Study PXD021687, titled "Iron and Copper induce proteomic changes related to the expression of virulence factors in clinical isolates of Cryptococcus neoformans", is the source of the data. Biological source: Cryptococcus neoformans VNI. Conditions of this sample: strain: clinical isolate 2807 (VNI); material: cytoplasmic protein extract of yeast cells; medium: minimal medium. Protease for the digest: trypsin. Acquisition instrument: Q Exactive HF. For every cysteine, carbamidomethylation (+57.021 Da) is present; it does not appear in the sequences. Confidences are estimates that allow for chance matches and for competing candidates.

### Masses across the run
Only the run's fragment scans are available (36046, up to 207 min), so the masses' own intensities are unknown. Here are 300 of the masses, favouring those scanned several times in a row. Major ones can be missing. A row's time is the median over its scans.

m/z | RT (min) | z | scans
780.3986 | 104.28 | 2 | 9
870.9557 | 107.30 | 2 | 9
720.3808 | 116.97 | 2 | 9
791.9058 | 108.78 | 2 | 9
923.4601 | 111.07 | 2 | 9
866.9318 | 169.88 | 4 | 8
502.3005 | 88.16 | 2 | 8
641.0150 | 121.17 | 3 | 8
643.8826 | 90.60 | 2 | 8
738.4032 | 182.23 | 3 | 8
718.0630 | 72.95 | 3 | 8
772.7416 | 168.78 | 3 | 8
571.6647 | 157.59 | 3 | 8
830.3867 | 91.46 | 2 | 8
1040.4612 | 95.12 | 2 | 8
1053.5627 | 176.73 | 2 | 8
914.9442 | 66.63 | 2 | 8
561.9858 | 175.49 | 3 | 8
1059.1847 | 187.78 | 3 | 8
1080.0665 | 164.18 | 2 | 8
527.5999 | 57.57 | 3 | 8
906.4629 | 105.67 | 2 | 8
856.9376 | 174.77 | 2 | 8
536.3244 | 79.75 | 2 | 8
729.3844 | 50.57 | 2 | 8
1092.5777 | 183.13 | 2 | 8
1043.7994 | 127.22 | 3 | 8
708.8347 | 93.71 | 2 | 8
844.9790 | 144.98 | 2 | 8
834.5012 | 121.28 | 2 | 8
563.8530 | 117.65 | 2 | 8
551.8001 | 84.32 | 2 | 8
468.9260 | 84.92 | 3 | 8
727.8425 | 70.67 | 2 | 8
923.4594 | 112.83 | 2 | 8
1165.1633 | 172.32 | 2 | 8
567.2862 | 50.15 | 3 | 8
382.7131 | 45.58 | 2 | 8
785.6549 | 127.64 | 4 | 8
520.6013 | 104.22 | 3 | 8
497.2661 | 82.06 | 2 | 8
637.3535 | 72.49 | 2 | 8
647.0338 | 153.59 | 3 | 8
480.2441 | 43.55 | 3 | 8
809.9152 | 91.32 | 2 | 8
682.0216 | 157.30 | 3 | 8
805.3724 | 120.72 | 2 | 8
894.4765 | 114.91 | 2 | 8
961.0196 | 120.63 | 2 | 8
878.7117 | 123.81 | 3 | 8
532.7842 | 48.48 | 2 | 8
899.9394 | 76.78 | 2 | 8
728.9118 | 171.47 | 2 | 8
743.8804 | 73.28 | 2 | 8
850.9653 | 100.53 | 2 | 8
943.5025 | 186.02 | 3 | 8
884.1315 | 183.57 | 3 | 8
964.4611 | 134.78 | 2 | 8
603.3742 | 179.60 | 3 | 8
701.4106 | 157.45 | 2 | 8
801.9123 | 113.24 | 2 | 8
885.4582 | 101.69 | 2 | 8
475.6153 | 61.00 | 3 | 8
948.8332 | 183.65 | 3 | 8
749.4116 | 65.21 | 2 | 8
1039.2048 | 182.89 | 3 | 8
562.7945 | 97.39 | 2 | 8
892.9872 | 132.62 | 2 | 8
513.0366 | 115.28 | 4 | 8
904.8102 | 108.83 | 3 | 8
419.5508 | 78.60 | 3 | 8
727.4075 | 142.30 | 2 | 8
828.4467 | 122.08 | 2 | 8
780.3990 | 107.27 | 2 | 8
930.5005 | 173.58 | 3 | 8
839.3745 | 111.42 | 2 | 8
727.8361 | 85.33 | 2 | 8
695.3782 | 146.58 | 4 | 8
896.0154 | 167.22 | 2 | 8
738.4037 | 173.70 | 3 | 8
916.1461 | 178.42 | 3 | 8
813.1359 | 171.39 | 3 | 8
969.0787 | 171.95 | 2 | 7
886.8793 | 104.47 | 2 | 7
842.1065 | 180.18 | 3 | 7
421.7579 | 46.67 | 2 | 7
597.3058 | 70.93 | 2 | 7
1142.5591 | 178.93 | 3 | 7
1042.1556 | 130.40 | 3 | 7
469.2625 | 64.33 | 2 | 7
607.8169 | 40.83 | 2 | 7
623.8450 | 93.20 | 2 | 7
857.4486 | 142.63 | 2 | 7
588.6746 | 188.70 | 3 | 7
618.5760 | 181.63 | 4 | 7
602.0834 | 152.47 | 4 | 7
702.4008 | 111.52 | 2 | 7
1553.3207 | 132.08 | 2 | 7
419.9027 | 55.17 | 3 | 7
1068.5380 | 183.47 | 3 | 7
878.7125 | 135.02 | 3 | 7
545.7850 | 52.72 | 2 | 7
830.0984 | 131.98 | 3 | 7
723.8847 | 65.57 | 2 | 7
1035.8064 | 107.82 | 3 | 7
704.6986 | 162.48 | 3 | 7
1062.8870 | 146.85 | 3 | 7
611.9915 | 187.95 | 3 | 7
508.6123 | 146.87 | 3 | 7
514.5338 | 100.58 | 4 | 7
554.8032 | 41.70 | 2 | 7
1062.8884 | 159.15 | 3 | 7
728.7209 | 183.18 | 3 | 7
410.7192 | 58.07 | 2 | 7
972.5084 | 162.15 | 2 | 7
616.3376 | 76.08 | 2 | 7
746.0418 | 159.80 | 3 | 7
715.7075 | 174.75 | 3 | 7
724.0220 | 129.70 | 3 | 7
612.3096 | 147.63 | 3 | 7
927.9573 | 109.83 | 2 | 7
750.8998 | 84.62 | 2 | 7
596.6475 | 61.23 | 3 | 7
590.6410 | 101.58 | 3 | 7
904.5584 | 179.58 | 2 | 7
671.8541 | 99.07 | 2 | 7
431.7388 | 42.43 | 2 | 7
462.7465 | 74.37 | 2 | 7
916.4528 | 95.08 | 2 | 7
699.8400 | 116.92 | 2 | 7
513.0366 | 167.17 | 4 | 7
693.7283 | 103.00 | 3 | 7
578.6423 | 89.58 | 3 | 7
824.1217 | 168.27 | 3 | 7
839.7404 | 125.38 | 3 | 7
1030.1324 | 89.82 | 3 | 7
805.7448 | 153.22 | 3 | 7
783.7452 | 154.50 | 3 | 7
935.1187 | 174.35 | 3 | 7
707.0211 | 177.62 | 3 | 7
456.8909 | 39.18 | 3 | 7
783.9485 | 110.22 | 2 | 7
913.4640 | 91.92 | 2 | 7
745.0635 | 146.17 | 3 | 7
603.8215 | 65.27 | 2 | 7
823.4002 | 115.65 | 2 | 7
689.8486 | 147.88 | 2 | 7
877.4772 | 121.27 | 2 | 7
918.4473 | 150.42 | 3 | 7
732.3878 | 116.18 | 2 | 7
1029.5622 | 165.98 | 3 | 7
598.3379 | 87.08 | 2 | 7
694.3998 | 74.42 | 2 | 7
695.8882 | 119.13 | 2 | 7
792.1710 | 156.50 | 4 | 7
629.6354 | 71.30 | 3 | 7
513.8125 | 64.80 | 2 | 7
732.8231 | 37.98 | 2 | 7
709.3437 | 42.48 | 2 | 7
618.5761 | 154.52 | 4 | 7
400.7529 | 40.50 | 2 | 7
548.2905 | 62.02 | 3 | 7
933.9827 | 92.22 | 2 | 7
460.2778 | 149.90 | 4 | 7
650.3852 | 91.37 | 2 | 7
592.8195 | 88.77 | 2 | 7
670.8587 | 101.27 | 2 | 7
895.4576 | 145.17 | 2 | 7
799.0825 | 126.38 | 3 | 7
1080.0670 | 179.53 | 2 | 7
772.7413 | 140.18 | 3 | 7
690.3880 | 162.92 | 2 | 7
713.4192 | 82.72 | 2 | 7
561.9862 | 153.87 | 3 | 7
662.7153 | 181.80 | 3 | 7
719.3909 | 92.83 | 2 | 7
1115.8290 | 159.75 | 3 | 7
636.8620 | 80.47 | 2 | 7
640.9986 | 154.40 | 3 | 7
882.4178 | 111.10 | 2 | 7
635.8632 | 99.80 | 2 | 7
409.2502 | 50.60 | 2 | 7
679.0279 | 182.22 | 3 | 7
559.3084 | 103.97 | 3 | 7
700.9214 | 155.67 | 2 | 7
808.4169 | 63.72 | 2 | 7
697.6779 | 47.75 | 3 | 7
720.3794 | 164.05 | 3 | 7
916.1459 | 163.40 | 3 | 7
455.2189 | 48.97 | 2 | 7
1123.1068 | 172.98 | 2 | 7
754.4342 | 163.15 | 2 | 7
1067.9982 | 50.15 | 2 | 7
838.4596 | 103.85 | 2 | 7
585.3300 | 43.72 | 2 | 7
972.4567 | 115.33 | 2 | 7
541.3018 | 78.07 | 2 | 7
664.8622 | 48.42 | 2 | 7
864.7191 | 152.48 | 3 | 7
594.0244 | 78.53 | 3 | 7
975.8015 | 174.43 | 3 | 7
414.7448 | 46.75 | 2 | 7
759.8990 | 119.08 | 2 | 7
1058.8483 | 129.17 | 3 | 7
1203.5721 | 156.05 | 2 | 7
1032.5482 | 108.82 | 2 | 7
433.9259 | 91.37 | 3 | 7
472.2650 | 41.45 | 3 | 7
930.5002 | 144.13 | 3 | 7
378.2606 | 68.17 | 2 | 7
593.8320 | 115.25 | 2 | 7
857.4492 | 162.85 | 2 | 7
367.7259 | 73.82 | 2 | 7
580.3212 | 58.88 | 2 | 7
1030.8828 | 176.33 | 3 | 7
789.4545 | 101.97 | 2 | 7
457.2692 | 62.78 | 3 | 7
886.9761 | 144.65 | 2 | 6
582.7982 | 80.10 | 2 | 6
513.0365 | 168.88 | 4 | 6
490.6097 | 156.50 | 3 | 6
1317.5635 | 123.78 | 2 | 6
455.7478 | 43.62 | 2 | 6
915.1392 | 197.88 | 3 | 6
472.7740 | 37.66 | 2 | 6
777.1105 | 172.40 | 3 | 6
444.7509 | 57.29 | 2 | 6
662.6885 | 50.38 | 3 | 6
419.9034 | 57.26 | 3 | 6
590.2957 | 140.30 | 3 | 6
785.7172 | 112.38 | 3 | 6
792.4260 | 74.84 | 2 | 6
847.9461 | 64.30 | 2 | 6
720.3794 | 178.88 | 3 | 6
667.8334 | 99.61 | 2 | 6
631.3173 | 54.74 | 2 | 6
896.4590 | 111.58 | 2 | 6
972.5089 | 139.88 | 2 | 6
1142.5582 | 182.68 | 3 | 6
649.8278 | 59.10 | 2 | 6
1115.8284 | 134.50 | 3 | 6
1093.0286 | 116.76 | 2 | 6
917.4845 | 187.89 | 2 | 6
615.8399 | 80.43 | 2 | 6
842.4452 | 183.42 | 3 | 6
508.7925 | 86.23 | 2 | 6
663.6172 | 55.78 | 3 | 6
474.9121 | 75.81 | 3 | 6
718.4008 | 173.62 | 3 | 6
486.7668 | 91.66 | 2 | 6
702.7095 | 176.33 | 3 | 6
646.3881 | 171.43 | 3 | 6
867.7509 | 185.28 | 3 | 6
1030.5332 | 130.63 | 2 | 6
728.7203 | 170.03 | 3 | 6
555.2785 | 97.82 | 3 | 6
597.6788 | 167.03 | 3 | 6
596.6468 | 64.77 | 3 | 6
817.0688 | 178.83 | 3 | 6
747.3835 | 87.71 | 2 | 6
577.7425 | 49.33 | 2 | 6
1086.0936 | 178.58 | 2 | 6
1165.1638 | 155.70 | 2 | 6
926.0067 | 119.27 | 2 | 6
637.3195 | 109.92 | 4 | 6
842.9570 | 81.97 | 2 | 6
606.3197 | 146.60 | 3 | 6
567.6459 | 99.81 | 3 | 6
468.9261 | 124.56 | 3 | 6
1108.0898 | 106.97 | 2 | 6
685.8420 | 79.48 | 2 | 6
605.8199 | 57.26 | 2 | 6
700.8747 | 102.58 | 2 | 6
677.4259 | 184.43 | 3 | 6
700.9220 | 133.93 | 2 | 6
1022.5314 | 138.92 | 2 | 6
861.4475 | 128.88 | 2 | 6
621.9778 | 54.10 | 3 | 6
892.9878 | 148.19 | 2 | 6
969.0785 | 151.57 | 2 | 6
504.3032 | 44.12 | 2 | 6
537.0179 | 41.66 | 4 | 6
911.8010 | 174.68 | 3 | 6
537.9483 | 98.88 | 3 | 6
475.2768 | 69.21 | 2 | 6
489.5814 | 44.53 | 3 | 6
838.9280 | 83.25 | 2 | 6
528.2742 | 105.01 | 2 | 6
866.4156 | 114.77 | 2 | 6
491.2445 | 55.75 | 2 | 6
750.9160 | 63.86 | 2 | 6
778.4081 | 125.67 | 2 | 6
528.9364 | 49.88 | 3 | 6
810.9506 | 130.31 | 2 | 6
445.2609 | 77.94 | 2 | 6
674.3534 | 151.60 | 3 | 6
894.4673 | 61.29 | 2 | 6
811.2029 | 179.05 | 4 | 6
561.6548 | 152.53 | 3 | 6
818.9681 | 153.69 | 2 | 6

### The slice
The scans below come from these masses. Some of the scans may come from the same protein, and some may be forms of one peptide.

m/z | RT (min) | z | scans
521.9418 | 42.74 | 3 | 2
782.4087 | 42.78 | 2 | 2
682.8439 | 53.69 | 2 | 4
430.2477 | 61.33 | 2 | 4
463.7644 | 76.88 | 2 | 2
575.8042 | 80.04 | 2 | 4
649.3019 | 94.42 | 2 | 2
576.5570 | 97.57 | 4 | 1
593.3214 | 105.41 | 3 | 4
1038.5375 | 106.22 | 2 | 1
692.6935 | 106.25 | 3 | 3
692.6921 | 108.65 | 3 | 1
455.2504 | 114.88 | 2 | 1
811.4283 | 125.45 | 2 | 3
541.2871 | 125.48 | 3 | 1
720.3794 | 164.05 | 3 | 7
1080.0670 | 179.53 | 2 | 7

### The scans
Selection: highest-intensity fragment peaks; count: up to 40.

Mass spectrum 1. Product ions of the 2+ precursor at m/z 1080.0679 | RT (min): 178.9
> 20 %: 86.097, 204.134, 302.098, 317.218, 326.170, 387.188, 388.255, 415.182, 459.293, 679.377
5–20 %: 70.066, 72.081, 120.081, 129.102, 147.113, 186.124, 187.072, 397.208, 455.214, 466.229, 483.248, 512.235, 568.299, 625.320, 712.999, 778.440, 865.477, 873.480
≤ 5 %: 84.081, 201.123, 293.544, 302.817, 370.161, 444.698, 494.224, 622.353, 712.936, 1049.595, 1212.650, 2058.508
Fragment ions: 147.113 = y1 +K; 204.134 = y2 +G; 317.218 = y3 +L; 388.255 = y4 +A; 459.293 = y5 +A; 622.353 = y6 +Y; 679.377 = y7 +G; 778.440 = y8 +V; 865.477 = y9 +S; 1049.595 = y11 +AL; 187.072 = b2 +GE; 302.098 = b3 +D; 415.182 = b4 +L; 512.235 = b5 +P; 625.320 = b6 +L; 129.102 = y1-H2O; 186.124 = y2-H2O; 494.224 = b5-H2O; 387.188 = a4; 201.123 = internal-LS; 326.170 = internal-DLP; 455.214 = internal-EDLP; 568.299 = internal-PLDEL; 70.066 = immonium P; 72.081 = immonium V; 84.081 = immonium K-NH3; 86.097 = immonium L/I
ID: GEDLPLDELGAALSVGYAALGK 99%
Source protein: Fatty acid synthase subunit beta, fungi type (CNAG_02099, J9VVH4)

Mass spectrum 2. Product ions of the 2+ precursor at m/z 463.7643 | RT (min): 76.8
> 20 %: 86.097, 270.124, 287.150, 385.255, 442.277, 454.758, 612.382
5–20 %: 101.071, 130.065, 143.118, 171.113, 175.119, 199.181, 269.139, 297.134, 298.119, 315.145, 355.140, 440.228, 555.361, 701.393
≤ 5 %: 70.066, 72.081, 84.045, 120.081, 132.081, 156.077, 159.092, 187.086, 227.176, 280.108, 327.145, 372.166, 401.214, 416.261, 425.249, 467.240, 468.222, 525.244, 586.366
Fragment ions: 175.119 = y1 +R; 385.255 = y3 +PL; 442.277 = y4 +G; 555.361 = y5 +L; 612.382 = y6 +G; 315.145 = b2 +QW; 372.166 = b3 +G; 425.249 = y4-NH3; 297.134 = b2-H2O; 298.119 = b2-NH3; 355.140 = b3-NH3; 467.240 = b4-H2O; 468.222 = b4-NH3; 525.244 = b5-NH3; 101.071 = a1; 287.150 = a2; 454.758 = precursor-H2O^2+; 143.118 = internal-GL-CO; 171.113 = internal-GL; 70.066 = immonium P; 84.045 = immonium Q-NH3; 86.097 = immonium L/I; 159.092 = immonium W
ID: QWGLGPLR 99%
Source protein: Fatty acid synthase subunit beta, fungi type (CNAG_02099, J9VVH4)

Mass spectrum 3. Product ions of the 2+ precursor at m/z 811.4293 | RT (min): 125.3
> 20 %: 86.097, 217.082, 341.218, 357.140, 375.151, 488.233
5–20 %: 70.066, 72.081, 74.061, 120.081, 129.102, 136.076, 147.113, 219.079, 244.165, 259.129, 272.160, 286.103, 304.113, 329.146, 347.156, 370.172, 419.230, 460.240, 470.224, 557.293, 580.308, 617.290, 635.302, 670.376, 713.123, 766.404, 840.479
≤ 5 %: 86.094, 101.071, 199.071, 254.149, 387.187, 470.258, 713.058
Fragment ions: 147.113 = y1 +K; 244.165 = y2 +P; 341.218 = y3 +P; 470.258 = y4 +E; 557.293 = y5 +S; 670.376 = y6 +L; 840.479 = y8 +GI; 217.082 = b2 +TD; 304.113 = b3 +S; 375.151 = b4 +A; 488.233 = b5 +L; 635.302 = b6 +F; 129.102 = y1-H2O; 199.071 = b2-H2O; 286.103 = b3-H2O; 357.140 = b4-H2O; 470.224 = b5-H2O; 617.290 = b6-H2O; 74.061 = a1; 347.156 = a4; 460.240 = a5; 254.149 = internal-SAL-H2O; 272.160 = internal-SAL; 387.187 = internal-DSAL; 419.230 = internal-SALF; 70.066 = immonium P; 86.097 = immonium L/I; 120.081 = immonium F
ID: TDSALFFGILSEPPK 99%
Source protein: Fatty acid synthase subunit beta, fungi type (CNAG_02099, J9VVH4)

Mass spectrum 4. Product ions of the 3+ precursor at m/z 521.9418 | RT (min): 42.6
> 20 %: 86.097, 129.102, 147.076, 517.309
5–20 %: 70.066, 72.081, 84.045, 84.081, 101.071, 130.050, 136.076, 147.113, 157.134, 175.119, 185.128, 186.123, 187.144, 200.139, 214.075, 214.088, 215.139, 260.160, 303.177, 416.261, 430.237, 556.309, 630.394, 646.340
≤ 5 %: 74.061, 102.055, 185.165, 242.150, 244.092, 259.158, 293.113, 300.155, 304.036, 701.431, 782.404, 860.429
Fragment ions: 175.119 = y1 +R; 303.177 = y2 +Q; 416.261 = y3 +L; 517.309 = y4 +T; 259.158 = y4^2+; 630.394 = y5 +I; 701.431 = y6 +A; 200.139 = b2 +AK; 782.404 = precursor^2+; 157.134 = internal-AI-CO; 185.128 = internal-AI; 187.144 = internal-IT-CO; 215.139 = internal-IT; 242.150 = internal-LQ; 244.092 = internal-QD; 293.113 = internal-YE; 74.061 = immonium T; 84.045 = immonium E-H2O; 84.081 = immonium K-NH3; 86.097 = immonium L/I; 101.071 = immonium Q; 102.055 = immonium E; 136.076 = immonium Y
ID: AKYEAQDGAITLQR 99%
Source protein: Fatty acid synthase subunit beta, fungi type (CNAG_02099, J9VVH4)

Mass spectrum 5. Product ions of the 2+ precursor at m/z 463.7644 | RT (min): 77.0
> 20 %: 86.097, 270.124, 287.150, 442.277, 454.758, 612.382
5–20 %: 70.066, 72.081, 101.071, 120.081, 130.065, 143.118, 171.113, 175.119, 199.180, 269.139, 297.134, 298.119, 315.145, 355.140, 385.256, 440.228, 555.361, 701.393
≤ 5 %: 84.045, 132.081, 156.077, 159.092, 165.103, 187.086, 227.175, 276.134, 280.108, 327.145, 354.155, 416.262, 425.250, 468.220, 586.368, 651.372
Same precursor as scan 2 and at about the same time. The peaks in common include scan 2's b2, y1, y3, y4, y5 and y6.
Fragment ions: 175.119 = y1 +R; 385.256 = y3 +PL; 442.277 = y4 +G; 555.361 = y5 +L; 612.382 = y6 +G; 315.145 = b2 +QW; 425.250 = y4-NH3; 297.134 = b2-H2O; 298.119 = b2-NH3; 354.155 = b3-H2O; 355.140 = b3-NH3; 468.220 = b4-NH3; 101.071 = a1; 287.150 = a2; 454.758 = precursor-H2O^2+; 143.118 = internal-GL-CO; 171.113 = internal-GL; 70.066 = immonium P; 84.045 = immonium Q-NH3; 86.097 = immonium L/I; 159.092 = immonium W
ID: QWGLGPLR 99%
Source protein: Fatty acid synthase subunit beta, fungi type (CNAG_02099, J9VVH4)

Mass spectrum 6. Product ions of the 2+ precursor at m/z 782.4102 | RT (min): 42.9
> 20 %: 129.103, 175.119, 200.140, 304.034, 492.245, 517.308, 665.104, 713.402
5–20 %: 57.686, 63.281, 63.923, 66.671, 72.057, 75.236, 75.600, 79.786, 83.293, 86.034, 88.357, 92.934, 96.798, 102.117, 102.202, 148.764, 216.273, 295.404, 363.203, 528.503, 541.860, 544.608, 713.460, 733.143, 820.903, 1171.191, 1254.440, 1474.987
The same neutral mass as scan 4, at another charge and at about the same time. The peaks in common include that scan's b2, y1 and y4.
Fragment ions: 175.119 = y1 +R; 517.308 = y4 +TLQ; 200.140 = b2 +AK; 363.203 = b3 +Y; 492.245 = b4 +E
ID: AKYEAQDGAITLQR 90%
Source protein: Fatty acid synthase subunit beta, fungi type (CNAG_02099, J9VVH4)

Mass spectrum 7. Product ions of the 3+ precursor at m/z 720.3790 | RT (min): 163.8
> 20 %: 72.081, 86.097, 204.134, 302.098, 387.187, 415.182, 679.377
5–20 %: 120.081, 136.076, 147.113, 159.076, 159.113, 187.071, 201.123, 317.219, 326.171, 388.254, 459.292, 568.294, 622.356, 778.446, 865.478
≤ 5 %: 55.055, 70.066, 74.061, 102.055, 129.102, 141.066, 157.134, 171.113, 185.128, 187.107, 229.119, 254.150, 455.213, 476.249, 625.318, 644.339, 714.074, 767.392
Same neutral mass as scan 1, at another charge, but 15 min earlier. Shared peaks include scan 1's y2, y3, y4, y5, y6, y7, y8 and y9.
Fragment ions: 147.113 = y1 +K; 74.061 = y1^2+; 204.134 = y2 +G; 317.219 = y3 +L; 159.113 = y3^2+; 388.254 = y4 +A; 459.292 = y5 +A; 622.356 = y6 +Y; 679.377 = y7 +G; 778.446 = y8 +V; 865.478 = y9 +S; 187.071 = b2 +GE; 302.098 = b3 +D; 415.182 = b4 +L; 625.318 = b6 +PL; 129.102 = y1-H2O; 187.107 = y2-NH3; 159.076 = a2; 387.187 = a4; 157.134 = internal-AL-CO; 171.113 = internal-LG; 185.128 = internal-AL; 201.123 = internal-LS; 229.119 = internal-DL; 326.171 = internal-DLP; 455.213 = internal-EDLP; 568.294 = internal-PLDEL; 70.066 = immonium P; 72.081 = immonium V; 86.097 = immonium L/I; 102.055 = immonium E; 136.076 = immonium Y
ID: GEDLPLDELGAALSVGYAALGK 99%
Source protein: Fatty acid synthase subunit beta, fungi type (CNAG_02099, J9VVH4)

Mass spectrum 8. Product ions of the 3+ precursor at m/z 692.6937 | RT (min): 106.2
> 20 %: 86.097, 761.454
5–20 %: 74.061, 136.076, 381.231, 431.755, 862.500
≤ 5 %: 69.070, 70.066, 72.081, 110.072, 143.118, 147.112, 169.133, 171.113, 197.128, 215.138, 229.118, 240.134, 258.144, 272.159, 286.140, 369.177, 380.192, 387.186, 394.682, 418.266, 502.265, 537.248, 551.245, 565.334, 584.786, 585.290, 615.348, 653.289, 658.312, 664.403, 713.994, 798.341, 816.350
Fragment ions: 147.112 = y1 +K; 74.061 = y1^2+; 418.266 = y4 +SAL; 565.334 = y5 +F; 664.403 = y6 +V; 761.454 = y7 +P; 381.231 = y7^2+; 862.500 = y8 +T; 431.755 = y8^2+; 380.192 = b3 +LEH; 653.289 = b6 +GDT; 816.350 = b7 +Y; 551.245 = b10^2+ +IDG; 658.312 = b12^2+ +IT; 798.341 = b7-H2O; 215.138 = a2; 143.118 = internal-GI-CO; 169.133 = internal-PV-CO; 171.113 = internal-GI; 197.128 = internal-PV; 229.118 = internal-ID; 272.159 = internal-GIT; 286.140 = internal-IDG; 387.186 = internal-DGIT; 502.265 = internal-PVFSA; 615.348 = internal-PVFSAL; 70.066 = immonium P; 72.081 = immonium V; 86.097 = immonium L/I; 110.072 = immonium H; 136.076 = immonium Y
ID: LEHGDTYIDGITPVFSALK 99%
Source protein: Fatty acid synthase subunit beta, fungi type (CNAG_02099, J9VVH4)

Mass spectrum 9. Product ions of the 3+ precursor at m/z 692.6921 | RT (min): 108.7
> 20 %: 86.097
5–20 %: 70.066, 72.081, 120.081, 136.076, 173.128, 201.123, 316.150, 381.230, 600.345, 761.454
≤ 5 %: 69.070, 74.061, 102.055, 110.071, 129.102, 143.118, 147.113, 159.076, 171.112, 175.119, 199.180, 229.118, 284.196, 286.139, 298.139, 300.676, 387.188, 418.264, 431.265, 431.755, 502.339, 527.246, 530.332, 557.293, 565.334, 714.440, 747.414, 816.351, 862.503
The same precursor as scan 8, but 2 min later. Recurring here: scan 8's y1, y1^2+, y4, y5, y7, y7^2+, y8 and y8^2+.
Fragment ions: 147.113 = y1 +K; 74.061 = y1^2+; 418.264 = y4 +SAL; 565.334 = y5 +F; 761.454 = y7 +PV; 381.230 = y7^2+; 862.503 = y8 +T; 431.755 = y8^2+; 816.351 = b7; 129.102 = y1-H2O; 201.123 = y4-NH3^2+; 143.118 = internal-GI-CO; 159.076 = internal-SA; 171.112 = internal-GI; 229.118 = internal-ID; 286.139 = internal-IDG; 387.188 = internal-DGIT; 70.066 = immonium P; 72.081 = immonium V; 86.097 = immonium L/I; 102.055 = immonium E; 110.071 = immonium H; 120.081 = immonium F; 136.076 = immonium Y
ID: LEHGDTYIDGITPVFSALK 90%
Source protein: Fatty acid synthase subunit beta, fungi type (CNAG_02099, J9VVH4)

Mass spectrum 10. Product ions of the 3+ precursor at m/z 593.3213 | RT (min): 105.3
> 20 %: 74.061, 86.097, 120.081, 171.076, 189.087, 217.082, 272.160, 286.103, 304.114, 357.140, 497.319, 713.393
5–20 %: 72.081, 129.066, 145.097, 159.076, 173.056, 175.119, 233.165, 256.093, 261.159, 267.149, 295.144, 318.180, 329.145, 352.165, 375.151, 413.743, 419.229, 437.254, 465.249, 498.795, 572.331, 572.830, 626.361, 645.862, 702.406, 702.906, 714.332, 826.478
Compared with scan 3, this peptide measures about 156.10 Da heavier. Recurring here: scan 3's b2, b3 and b4. Moved by the same mass: that scan's y3 to 497.319 (y4 here), y4 to 626.361 (y5 here), y5 to 713.393 (y6 here), y6 to 826.478 (y7 here).
Fragment ions: 175.119 = y1 +R; 497.319 = y4 +PPK; 626.361 = y5 +E; 713.393 = y6 +S; 826.478 = y7 +L; 413.743 = y7^2+; 498.795 = y9^2+ +GI; 572.331 = y10^2+ +F; 645.862 = y11^2+ +F; 702.406 = y12^2+ +L; 217.082 = b2 +TD; 304.114 = b3 +S; 375.151 = b4 +A; 286.103 = b3-H2O; 357.140 = b4-H2O; 74.061 = a1; 189.087 = a2; 159.076 = internal-SA; 233.165 = internal-LF-CO; 261.159 = internal-LF; 267.149 = internal-FF-CO; 272.160 = internal-SAL; 295.144 = internal-FF; 318.180 = internal-FGI; 352.165 = internal-FFG; 419.229 = internal-SALF; 465.249 = internal-LFFG; 86.097 = immonium L/I; 120.081 = immonium F; 572.830 = y10^2+ isotope; 702.906 = y12^2+ isotope
ID: TDSALFFGILSEPPKR 99%
Source protein: Fatty acid synthase subunit beta, fungi type (CNAG_02099, J9VVH4)

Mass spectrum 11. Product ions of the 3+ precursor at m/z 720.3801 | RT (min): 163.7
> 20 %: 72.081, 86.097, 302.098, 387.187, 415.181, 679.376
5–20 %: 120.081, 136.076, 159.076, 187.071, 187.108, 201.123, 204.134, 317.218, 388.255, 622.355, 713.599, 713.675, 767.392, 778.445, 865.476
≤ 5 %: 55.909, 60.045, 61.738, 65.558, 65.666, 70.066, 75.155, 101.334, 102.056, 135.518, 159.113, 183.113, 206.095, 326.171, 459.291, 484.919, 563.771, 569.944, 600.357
The same neutral mass as scan 1, in a different charge state, but 15 min earlier. Recurring here: scan 1's y2, y3, y4, y5, y6, y7, y8 and y9.
Fragment ions: 204.134 = y2 +GK; 317.218 = y3 +L; 159.113 = y3^2+; 388.255 = y4 +A; 459.291 = y5 +A; 622.355 = y6 +Y; 679.376 = y7 +G; 778.445 = y8 +V; 865.476 = y9 +S; 187.071 = b2 +GE; 302.098 = b3 +D; 415.181 = b4 +L; 187.108 = y2-NH3; 159.076 = a2; 387.187 = a4; 183.113 = internal-LS-H2O; 201.123 = internal-LS; 326.171 = internal-DLP; 60.045 = immonium S; 70.066 = immonium P; 72.081 = immonium V; 86.097 = immonium L/I; 102.056 = immonium E; 136.076 = immonium Y
ID: GEDLPLDELGAALSVGYAALGK 99%
Source protein: Fatty acid synthase subunit beta, fungi type (CNAG_02099, J9VVH4)

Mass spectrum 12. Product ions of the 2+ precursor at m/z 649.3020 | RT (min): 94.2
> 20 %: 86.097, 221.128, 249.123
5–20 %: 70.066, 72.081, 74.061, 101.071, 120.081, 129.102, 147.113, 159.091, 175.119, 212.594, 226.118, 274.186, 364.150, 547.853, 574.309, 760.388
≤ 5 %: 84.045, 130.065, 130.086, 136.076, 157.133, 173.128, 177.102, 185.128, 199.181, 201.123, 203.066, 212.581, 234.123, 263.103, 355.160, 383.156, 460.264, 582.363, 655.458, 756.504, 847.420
Fragment ions: 175.119 = y1 +R; 274.186 = y2 +V; 460.264 = y3 +W; 574.309 = y4 +N; 760.388 = y5 +W; 847.420 = y6 +S; 249.123 = b2 +TF; 364.150 = b3 +D; 74.061 = a1; 221.128 = a2; 203.066 = internal-DS; 263.103 = internal-FD; 72.081 = immonium V; 120.081 = immonium F; 159.091 = immonium W
ID: TFDSSWNWVR 99%
Source protein: Fatty acid synthase subunit beta, fungi type (CNAG_02099, J9VVH4)

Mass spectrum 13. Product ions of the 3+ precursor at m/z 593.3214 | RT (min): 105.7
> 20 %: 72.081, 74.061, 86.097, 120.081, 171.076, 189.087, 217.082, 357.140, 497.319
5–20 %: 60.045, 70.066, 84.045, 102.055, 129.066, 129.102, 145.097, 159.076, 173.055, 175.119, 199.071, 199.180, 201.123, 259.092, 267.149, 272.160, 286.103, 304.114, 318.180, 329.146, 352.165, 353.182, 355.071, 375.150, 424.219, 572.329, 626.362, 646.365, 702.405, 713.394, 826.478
The same precursor as scan 10 and at about the same time. Recurring here: scan 10's b4, y1, y4, y5, y6, y7, y10^2+ and y12^2+.
Fragment ions: 175.119 = y1 +R; 497.319 = y4 +PPK; 626.362 = y5 +E; 713.394 = y6 +S; 826.478 = y7 +L; 572.329 = y10^2+ +FGI; 702.405 = y12^2+ +LF; 217.082 = b2 +TD; 304.114 = b3 +S; 375.150 = b4 +A; 199.071 = b2-H2O; 286.103 = b3-H2O; 357.140 = b4-H2O; 74.061 = a1; 189.087 = a2; 159.076 = internal-SA; 201.123 = internal-LS; 272.160 = internal-SAL; 318.180 = internal-FGI; 352.165 = internal-FFG; 60.045 = immonium S; 70.066 = immonium P; 84.045 = immonium E-H2O; 86.097 = immonium L/I; 102.055 = immonium E; 120.081 = immonium F
ID: TDSALFFGILSEPPKR 99%
Source protein: Fatty acid synthase subunit beta, fungi type (CNAG_02099, J9VVH4)

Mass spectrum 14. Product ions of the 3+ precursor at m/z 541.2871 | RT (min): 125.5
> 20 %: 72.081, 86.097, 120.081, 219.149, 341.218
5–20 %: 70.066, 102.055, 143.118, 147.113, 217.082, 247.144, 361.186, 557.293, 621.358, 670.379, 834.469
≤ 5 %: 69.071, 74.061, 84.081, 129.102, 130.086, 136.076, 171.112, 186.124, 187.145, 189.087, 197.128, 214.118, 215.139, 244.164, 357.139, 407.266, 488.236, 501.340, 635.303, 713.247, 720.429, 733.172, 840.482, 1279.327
Same neutral mass as scan 3, in a different charge state and at about the same time. Shared peaks include scan 3's b5, b6, y1, y2, y3, y5, y6 and y8.
Fragment ions: 147.113 = y1 +K; 74.061 = y1^2+; 244.164 = y2 +P; 341.218 = y3 +P; 171.112 = y3^2+; 557.293 = y5 +SE; 670.379 = y6 +L; 840.482 = y8 +GI; 217.082 = b2 +TD; 488.236 = b5 +SAL; 635.303 = b6 +F; 129.102 = y1-H2O; 130.086 = y1-NH3; 357.139 = b4-H2O; 189.087 = a2; 70.066 = immonium P; 84.081 = immonium K-NH3; 86.097 = immonium L/I; 102.055 = immonium E; 120.081 = immonium F
ID: TDSALFFGILSEPPK 99%
Source protein: Fatty acid synthase subunit beta, fungi type (CNAG_02099, J9VVH4)
Probable co-eluting peptide: FVNVVDLFK [z=2] - 247.144 = b2; 361.186 = b3; 407.266 = y3; 621.358 = y5; 720.429 = y6; 834.469 = y7

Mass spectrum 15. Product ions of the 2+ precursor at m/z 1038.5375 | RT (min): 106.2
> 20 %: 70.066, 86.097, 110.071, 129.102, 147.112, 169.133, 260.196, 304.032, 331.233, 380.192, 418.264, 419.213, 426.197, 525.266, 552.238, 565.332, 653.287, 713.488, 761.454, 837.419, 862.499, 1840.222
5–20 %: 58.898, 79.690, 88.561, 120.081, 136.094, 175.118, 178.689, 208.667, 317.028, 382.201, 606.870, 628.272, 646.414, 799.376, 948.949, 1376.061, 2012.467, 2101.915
Same neutral mass as scan 8, in a different charge state and at about the same time. Recurring here: that scan's b3, b6, y1, y4, y5, y7 and y8.
Fragment ions: 147.112 = y1 +K; 260.196 = y2 +L; 331.233 = y3 +A; 418.264 = y4 +S; 565.332 = y5 +F; 761.454 = y7 +PV; 862.499 = y8 +T; 380.192 = b3 +LEH; 552.238 = b5 +GD; 653.287 = b6 +T; 129.102 = y1-H2O; 70.066 = immonium P; 86.097 = immonium L/I; 110.071 = immonium H; 120.081 = immonium F
ID: LEHGDTYIDGITPVFSALK 99%
Source protein: Fatty acid synthase subunit beta, fungi type (CNAG_02099, J9VVH4)

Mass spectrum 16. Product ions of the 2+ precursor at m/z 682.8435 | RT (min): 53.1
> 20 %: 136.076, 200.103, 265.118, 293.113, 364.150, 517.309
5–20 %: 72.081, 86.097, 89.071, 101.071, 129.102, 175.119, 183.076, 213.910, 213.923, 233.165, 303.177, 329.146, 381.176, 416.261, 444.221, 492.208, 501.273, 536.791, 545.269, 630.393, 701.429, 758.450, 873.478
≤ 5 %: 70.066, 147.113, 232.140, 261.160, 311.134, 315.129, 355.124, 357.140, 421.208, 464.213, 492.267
Against scan 4, the neutral mass is about 199.13 Da lighter. The peaks in common include scan 4's y1, y2, y3, y4, y5 and y6.
Fragment ions: 175.119 = y1 +R; 303.177 = y2 +Q; 416.261 = y3 +L; 517.309 = y4 +T; 630.393 = y5 +I; 701.429 = y6 +A; 758.450 = y7 +G; 873.478 = y8 +D; 501.273 = y9^2+ +Q; 536.791 = y10^2+ +A; 293.113 = b2 +YE; 364.150 = b3 +A; 492.208 = b4 +Q; 492.267 = y9-H2O^2+; 265.118 = a2; 464.213 = a4; 200.103 = internal-AQ; 311.134 = internal-EAQ-H2O; 315.129 = internal-AQD; 329.146 = internal-EAQ; 86.097 = immonium L/I; 101.071 = immonium Q; 136.076 = immonium Y
ID: YEAQDGAITLQR 99%
Source protein: Fatty acid synthase subunit beta, fungi type (CNAG_02099, J9VVH4)

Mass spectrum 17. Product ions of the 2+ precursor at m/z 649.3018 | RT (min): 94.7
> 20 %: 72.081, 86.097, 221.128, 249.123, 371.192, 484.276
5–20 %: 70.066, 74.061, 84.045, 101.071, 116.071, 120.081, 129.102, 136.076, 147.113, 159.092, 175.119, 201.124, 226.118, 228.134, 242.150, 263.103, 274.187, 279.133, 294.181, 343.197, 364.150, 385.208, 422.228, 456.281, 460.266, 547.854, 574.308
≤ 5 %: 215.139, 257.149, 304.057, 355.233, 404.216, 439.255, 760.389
The same precursor as scan 12 and at about the same time. Recurring here: that scan's b2, b3, y1, y2, y3, y4 and y5.
Fragment ions: 175.119 = y1 +R; 274.187 = y2 +V; 460.266 = y3 +W; 574.308 = y4 +N; 760.389 = y5 +W; 249.123 = b2 +TF; 364.150 = b3 +D; 74.061 = a1; 221.128 = a2; 263.103 = internal-FD; 72.081 = immonium V; 120.081 = immonium F; 159.092 = immonium W
ID: TFDSSWNWVR 99%
Source protein: Fatty acid synthase subunit beta, fungi type (CNAG_02099, J9VVH4)

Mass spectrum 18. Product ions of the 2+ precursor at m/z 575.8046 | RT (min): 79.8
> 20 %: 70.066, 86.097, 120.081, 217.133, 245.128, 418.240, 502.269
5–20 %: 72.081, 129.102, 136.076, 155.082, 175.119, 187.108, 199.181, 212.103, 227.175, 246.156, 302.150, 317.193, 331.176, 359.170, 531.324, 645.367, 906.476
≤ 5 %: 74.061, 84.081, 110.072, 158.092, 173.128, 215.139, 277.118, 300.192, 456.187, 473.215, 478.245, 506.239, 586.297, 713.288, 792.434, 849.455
Fragment ions: 175.119 = y1 +R; 246.156 = y2 +A; 317.193 = y3 +A; 418.240 = y4 +T; 531.324 = y5 +I; 645.367 = y6 +N; 792.434 = y7 +F; 849.455 = y8 +G; 906.476 = y9 +G; 502.269 = y10^2+ +P; 245.128 = b2 +FP; 302.150 = b3 +G; 359.170 = b4 +G; 506.239 = b5 +F; 158.092 = y1-NH3; 217.133 = a2; 331.176 = a4; 478.245 = a5; 155.082 = internal-PG; 212.103 = internal-PGG; 215.139 = internal-IT; 473.215 = internal-PGGFN; 586.297 = internal-PGGFNI; 70.066 = immonium P; 74.061 = immonium T; 86.097 = immonium L/I; 120.081 = immonium F
ID: FPGGFNITAAR 99%
Source protein: Fatty acid synthase subunit beta, fungi type (CNAG_02099, J9VVH4)

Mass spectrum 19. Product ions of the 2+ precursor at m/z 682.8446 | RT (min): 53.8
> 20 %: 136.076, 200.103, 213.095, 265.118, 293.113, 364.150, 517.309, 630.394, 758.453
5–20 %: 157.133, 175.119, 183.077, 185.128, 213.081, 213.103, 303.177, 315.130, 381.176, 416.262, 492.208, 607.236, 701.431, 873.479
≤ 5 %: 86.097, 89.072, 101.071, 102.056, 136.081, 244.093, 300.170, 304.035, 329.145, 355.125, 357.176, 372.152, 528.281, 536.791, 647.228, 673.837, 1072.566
The same precursor as scan 16. Recurring here: scan 16's y2, y3, y4, y5, y6, y7, y8 and y10^2+.
Fragment ions: 175.119 = y1 +R; 303.177 = y2 +Q; 416.262 = y3 +L; 517.309 = y4 +T; 630.394 = y5 +I; 701.431 = y6 +A; 758.453 = y7 +G; 873.479 = y8 +D; 1072.566 = y10 +AQ; 536.791 = y10^2+; 293.113 = b2 +YE; 364.150 = b3 +A; 492.208 = b4 +Q; 607.236 = b5 +D; 528.281 = y10-NH3^2+; 647.228 = b6-NH3; 265.118 = a2; 673.837 = precursor-H2O^2+; 157.133 = internal-AI-CO; 185.128 = internal-AI; 200.103 = internal-AQ; 244.093 = internal-QD; 315.130 = internal-AQD; 329.145 = internal-EAQ; 357.176 = internal-DGAI; 372.152 = internal-AQDG; 86.097 = immonium L/I; 101.071 = immonium Q; 102.056 = immonium E; 136.076 = immonium Y
ID: YEAQDGAITLQR 99%
Source protein: Fatty acid synthase subunit beta, fungi type (CNAG_02099, J9VVH4)

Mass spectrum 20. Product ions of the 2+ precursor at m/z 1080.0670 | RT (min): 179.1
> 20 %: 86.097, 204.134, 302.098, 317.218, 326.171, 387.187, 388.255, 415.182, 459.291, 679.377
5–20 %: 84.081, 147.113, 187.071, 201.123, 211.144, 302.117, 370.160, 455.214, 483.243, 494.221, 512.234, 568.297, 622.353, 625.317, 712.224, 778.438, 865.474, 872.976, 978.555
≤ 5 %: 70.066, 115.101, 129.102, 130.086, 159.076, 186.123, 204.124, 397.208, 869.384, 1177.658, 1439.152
Same neutral mass as scan 11, in a different charge state, but 15 min later. The peaks in common include scan 11's y2, y3, y4, y5, y6, y7, y8 and y9.
Fragment ions: 147.113 = y1 +K; 204.134 = y2 +G; 317.218 = y3 +L; 388.255 = y4 +A; 459.291 = y5 +A; 622.353 = y6 +Y; 679.377 = y7 +G; 778.438 = y8 +V; 865.474 = y9 +S; 978.555 = y10 +L; 1177.658 = y13 +GAA; 872.976 = y18^2+; 187.071 = b2 +GE; 302.098 = b3 +D; 415.182 = b4 +L; 512.234 = b5 +P; 625.317 = b6 +L; 869.384 = b8 +DE; 129.102 = y1-H2O; 130.086 = y1-NH3; 186.123 = y2-H2O; 494.221 = b5-H2O; 159.076 = a2; 387.187 = a4; 201.123 = internal-LS; 211.144 = internal-LP; 326.171 = internal-DLP; 455.214 = internal-EDLP; 568.297 = internal-PLDEL; 70.066 = immonium P; 84.081 = immonium K-NH3; 86.097 = immonium L/I
ID: GEDLPLDELGAALSVGYAALGK 99%
Source protein: Fatty acid synthase subunit beta, fungi type (CNAG_02099, J9VVH4)

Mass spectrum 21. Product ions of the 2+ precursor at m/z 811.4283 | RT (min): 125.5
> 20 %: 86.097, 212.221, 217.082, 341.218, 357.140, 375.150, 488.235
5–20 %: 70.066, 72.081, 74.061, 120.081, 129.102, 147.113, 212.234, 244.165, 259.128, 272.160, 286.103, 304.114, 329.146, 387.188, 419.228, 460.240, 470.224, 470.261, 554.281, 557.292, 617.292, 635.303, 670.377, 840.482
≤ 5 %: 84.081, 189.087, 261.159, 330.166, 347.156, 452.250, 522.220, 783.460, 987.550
The same precursor as scan 3 and at about the same time. Shared peaks include that scan's b6, y1, y2, y3, y4, y5, y6 and y8.
Fragment ions: 147.113 = y1 +K; 244.165 = y2 +P; 341.218 = y3 +P; 470.261 = y4 +E; 557.292 = y5 +S; 670.377 = y6 +L; 783.460 = y7 +I; 840.482 = y8 +G; 987.550 = y9 +F; 217.082 = b2 +TD; 304.114 = b3 +S; 375.150 = b4 +A; 488.235 = b5 +L; 635.303 = b6 +F; 129.102 = y1-H2O; 452.250 = y4-H2O; 286.103 = b3-H2O; 357.140 = b4-H2O; 470.224 = b5-H2O; 617.292 = b6-H2O; 74.061 = a1; 189.087 = a2; 347.156 = a4; 460.240 = a5; 261.159 = internal-LF; 272.160 = internal-SAL; 330.166 = internal-LSE; 387.188 = internal-DSAL; 419.228 = internal-SALF; 70.066 = immonium P; 84.081 = immonium K-NH3; 86.097 = immonium L/I; 120.081 = immonium F
ID: TDSALFFGILSEPPK 99%
Source protein: Fatty acid synthase subunit beta, fungi type (CNAG_02099, J9VVH4)

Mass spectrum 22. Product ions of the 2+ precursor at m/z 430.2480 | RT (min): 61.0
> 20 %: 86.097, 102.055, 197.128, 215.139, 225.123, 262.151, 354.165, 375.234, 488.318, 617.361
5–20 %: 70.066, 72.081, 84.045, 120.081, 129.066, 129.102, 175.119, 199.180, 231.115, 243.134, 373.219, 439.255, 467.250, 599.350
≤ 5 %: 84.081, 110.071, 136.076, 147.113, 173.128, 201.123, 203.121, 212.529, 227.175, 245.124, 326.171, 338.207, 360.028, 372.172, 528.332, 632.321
Fragment ions: 175.119 = y1 +R; 262.151 = y2 +S; 375.234 = y3 +L; 488.318 = y4 +L; 617.361 = y5 +E; 243.134 = b2 +EI; 372.172 = b3 +E; 245.124 = y2-NH3; 599.350 = y5-H2O; 225.123 = b2-H2O; 354.165 = b3-H2O; 467.250 = b4-H2O; 102.055 = a1; 215.139 = a2; 173.128 = internal-LS-CO; 199.180 = internal-LL-CO; 201.123 = internal-LS; 227.175 = internal-LL; 84.045 = immonium E-H2O; 86.097 = immonium L/I
ID: EIELLSR 99%
Source protein: Fatty acid synthase subunit beta, fungi type (CNAG_02099, J9VVH4)

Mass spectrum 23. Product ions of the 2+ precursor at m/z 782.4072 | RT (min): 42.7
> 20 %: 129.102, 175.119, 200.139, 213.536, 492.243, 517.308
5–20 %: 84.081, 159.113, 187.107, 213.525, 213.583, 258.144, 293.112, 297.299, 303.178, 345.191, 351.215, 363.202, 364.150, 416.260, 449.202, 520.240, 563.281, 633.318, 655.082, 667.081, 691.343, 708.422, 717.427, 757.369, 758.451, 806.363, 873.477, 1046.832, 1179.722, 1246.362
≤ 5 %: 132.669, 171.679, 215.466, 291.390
Same neutral mass as scan 4, in a different charge state and at about the same time. Recurring here: scan 4's b2, y1, y2, y3 and y4.
Fragment ions: 175.119 = y1 +R; 303.178 = y2 +Q; 416.260 = y3 +L; 517.308 = y4 +T; 758.451 = y7 +GAI; 873.477 = y8 +D; 200.139 = b2 +AK; 363.202 = b3 +Y; 492.243 = b4 +E; 563.281 = b5 +A; 691.343 = b6 +Q; 806.363 = b7 +D; 345.191 = b3-H2O; 364.150 = internal-YEA; 84.081 = immonium K-NH3
ID: AKYEAQDGAITLQR 99%
Source protein: Fatty acid synthase subunit beta, fungi type (CNAG_02099, J9VVH4)

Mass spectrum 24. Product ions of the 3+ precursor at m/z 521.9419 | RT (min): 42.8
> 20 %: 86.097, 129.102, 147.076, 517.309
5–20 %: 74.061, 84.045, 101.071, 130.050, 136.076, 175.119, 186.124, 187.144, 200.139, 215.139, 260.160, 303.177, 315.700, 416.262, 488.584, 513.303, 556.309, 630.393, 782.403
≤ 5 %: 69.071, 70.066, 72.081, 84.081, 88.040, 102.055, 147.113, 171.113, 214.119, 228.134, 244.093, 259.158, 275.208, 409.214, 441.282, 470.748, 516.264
The same precursor as scan 4 and at about the same time. Recurring here: that scan's b2, y1, y2, y3, y4, y4^2+ and y5.
Fragment ions: 175.119 = y1 +R; 303.177 = y2 +Q; 416.262 = y3 +L; 517.309 = y4 +T; 259.158 = y4^2+; 630.393 = y5 +I; 315.700 = y5^2+; 200.139 = b2 +AK; 516.264 = precursor-NH3^3+; 187.144 = internal-IT-CO; 215.139 = internal-IT; 244.093 = internal-QD; 74.061 = immonium T; 84.045 = immonium E-H2O; 84.081 = immonium K-NH3; 86.097 = immonium L/I; 88.040 = immonium D; 101.071 = immonium Q; 102.055 = immonium E; 136.076 = immonium Y
ID: AKYEAQDGAITLQR 90%
Source protein: Fatty acid synthase subunit beta, fungi type (CNAG_02099, J9VVH4)

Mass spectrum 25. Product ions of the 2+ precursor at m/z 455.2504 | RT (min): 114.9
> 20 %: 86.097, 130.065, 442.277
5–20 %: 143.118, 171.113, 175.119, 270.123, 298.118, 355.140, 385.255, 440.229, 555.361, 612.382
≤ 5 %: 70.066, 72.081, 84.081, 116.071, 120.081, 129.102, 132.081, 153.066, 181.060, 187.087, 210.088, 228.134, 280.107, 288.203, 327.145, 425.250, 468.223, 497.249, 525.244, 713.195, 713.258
Against scan 2, the neutral mass is about 17.03 Da lighter. Shared peaks include scan 2's y1, y3, y4, y5 and y6. Moved by the same mass: that scan's b2 to 298.118, b3 to 355.140.
Fragment ions: 175.119 = y1 +R; 288.203 = y2 +L; 385.255 = y3 +P; 442.277 = y4 +G; 555.361 = y5 +L; 612.382 = y6 +G; 298.118 = b2 +(-17.03)-QW; 355.140 = b3 +G; 468.223 = b4 +L; 525.244 = b5 +G; 425.250 = y4-NH3; 280.107 = b2-H2O; 270.123 = a2; 327.145 = a3; 440.229 = a4; 497.249 = a5; 143.118 = internal-GL-CO; 171.113 = internal-GL; 228.134 = internal-GLG; 70.066 = immonium P; 86.097 = immonium L/I
ID: (-17.03)-QWGLGPLR 99%
Source protein: Fatty acid synthase subunit beta, fungi type (CNAG_02099, J9VVH4)

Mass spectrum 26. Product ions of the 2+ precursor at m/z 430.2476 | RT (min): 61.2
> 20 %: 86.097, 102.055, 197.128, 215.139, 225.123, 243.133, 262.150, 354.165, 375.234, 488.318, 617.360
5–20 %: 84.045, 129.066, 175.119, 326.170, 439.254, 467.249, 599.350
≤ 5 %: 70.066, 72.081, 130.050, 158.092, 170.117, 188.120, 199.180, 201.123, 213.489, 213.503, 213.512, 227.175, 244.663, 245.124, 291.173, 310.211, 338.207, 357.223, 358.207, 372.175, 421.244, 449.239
The same precursor as scan 22 and at about the same time. The peaks in common include scan 22's b2, b3, y1, y2, y3, y4 and y5.
Fragment ions: 175.119 = y1 +R; 262.150 = y2 +S; 375.234 = y3 +L; 488.318 = y4 +L; 244.663 = y4^2+; 617.360 = y5 +E; 243.133 = b2 +EI; 372.175 = b3 +E; 158.092 = y1-NH3; 245.124 = y2-NH3; 357.223 = y3-H2O; 358.207 = y3-NH3; 599.350 = y5-H2O; 225.123 = b2-H2O; 354.165 = b3-H2O; 467.249 = b4-H2O; 102.055 = a1; 215.139 = a2; 421.244 = precursor-H2O^2+; 199.180 = internal-LL-CO; 201.123 = internal-LS; 227.175 = internal-LL; 84.045 = immonium E-H2O; 86.097 = immonium L/I
ID: EIELLSR 99%
Source protein: Fatty acid synthase subunit beta, fungi type (CNAG_02099, J9VVH4)

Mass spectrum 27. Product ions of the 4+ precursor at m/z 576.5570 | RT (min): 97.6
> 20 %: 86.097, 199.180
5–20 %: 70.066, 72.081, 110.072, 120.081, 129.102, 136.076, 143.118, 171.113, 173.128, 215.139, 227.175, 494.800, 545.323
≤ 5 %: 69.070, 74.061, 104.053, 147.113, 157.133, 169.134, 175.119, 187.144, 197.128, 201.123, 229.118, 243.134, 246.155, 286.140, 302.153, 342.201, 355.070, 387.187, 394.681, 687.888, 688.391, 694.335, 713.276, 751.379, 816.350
Against scan 8, the neutral mass is about 227.14 Da heavier. The peaks in common include scan 8's b7. Moved by the same mass, divided by the ion's charge: that scan's y7^2+ to 494.800 (y9^2+ here), y8^2+ to 545.323 (y10^2+ here).
Fragment ions: 175.119 = y1 +R; 246.155 = y2 +A; 494.800 = y9^2+; 545.323 = y10^2+ +T; 687.888 = y13^2+ +DGI; 243.134 = b2 +LE; 816.350 = b7; 215.139 = a2; 143.118 = internal-GI-CO; 169.134 = internal-PV-CO; 171.113 = internal-GI; 197.128 = internal-PV; 201.123 = internal-ID-CO; 229.118 = internal-ID; 286.140 = internal-IDG; 387.187 = internal-DGIT; 70.066 = immonium P; 72.081 = immonium V; 74.061 = immonium T; 86.097 = immonium L/I; 110.072 = immonium H; 120.081 = immonium F; 136.076 = immonium Y; 688.391 = y13^2+ isotope
ID: LEHGDTYIDGITPVFSALKAR 90%
Source protein: Fatty acid synthase subunit beta, fungi type (CNAG_02099, J9VVH4)

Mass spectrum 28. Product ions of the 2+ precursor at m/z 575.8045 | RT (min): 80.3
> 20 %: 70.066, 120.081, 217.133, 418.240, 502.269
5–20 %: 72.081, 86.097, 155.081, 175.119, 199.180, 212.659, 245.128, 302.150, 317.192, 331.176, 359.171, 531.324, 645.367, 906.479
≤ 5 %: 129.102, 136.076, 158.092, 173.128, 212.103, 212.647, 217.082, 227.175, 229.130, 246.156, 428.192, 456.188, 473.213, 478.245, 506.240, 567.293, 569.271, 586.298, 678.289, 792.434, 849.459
The same precursor as scan 18. The peaks in common include scan 18's y3, y4, y5, y6, y7, y8, y9 and y10^2+.
Fragment ions: 175.119 = y1 +R; 246.156 = y2 +A; 317.192 = y3 +A; 418.240 = y4 +T; 531.324 = y5 +I; 645.367 = y6 +N; 792.434 = y7 +F; 849.459 = y8 +G; 906.479 = y9 +G; 502.269 = y10^2+ +P; 245.128 = b2 +FP; 302.150 = b3 +G; 359.171 = b4 +G; 506.240 = b5 +F; 158.092 = y1-NH3; 229.130 = y2-NH3; 217.133 = a2; 331.176 = a4; 478.245 = a5; 567.293 = precursor-NH3^2+; 155.081 = internal-PG; 212.103 = internal-PGG; 473.213 = internal-PGGFN; 586.298 = internal-PGGFNI; 70.066 = immonium P; 86.097 = immonium L/I; 120.081 = immonium F
ID: FPGGFNITAAR 99%
Source protein: Fatty acid synthase subunit beta, fungi type (CNAG_02099, J9VVH4)

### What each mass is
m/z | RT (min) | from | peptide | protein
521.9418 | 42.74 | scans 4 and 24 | AKYEAQDGAITLQR | Fatty acid synthase subunit beta, fungi type (J9VVH4)
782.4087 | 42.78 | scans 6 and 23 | AKYEAQDGAITLQR | Fatty acid synthase subunit beta, fungi type (J9VVH4)
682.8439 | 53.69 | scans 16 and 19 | YEAQDGAITLQR | Fatty acid synthase subunit beta, fungi type (J9VVH4)
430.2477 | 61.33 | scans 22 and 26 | EIELLSR | Fatty acid synthase subunit beta, fungi type (J9VVH4)
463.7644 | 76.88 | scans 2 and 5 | QWGLGPLR | Fatty acid synthase subunit beta, fungi type (J9VVH4)
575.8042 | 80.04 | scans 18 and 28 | FPGGFNITAAR | Fatty acid synthase subunit beta, fungi type (J9VVH4)
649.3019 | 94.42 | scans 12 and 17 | TFDSSWNWVR | Fatty acid synthase subunit beta, fungi type (J9VVH4)
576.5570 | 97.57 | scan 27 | LEHGDTYIDGITPVFSALKAR | Fatty acid synthase subunit beta, fungi type (J9VVH4)
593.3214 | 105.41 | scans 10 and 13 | TDSALFFGILSEPPKR | Fatty acid synthase subunit beta, fungi type (J9VVH4)
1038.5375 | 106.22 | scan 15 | LEHGDTYIDGITPVFSALK | Fatty acid synthase subunit beta, fungi type (J9VVH4)
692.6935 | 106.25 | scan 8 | LEHGDTYIDGITPVFSALK | Fatty acid synthase subunit beta, fungi type (J9VVH4)
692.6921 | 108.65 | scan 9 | LEHGDTYIDGITPVFSALK | Fatty acid synthase subunit beta, fungi type (J9VVH4)
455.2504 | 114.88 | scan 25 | (-17.03)-QWGLGPLR | Fatty acid synthase subunit beta, fungi type (J9VVH4)
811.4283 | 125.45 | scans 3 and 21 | TDSALFFGILSEPPK | Fatty acid synthase subunit beta, fungi type (J9VVH4)
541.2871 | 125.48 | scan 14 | TDSALFFGILSEPPK | Fatty acid synthase subunit beta, fungi type (J9VVH4)
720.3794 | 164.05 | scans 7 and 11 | GEDLPLDELGAALSVGYAALGK | Fatty acid synthase subunit beta, fungi type (J9VVH4)
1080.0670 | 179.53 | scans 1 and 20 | GEDLPLDELGAALSVGYAALGK | Fatty acid synthase subunit beta, fungi type (J9VVH4)

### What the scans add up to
- Scans 1, 2, 3, 4, 5, 6, 7, 8, 9, 10, 11, 12, 13, 14, 15, 16, 17, 18, 19, 20, 21, 22, 23, 24, 25, 26, 27 and 28: 11 peptides of Fatty acid synthase subunit beta, fungi type (CNAG_02099, J9VVH4). These scans cover residues 2142-2155, 2277-2298, 2312-2322, 2328-2351, 2415-2421 and 2453-2483 of its 2514 residues.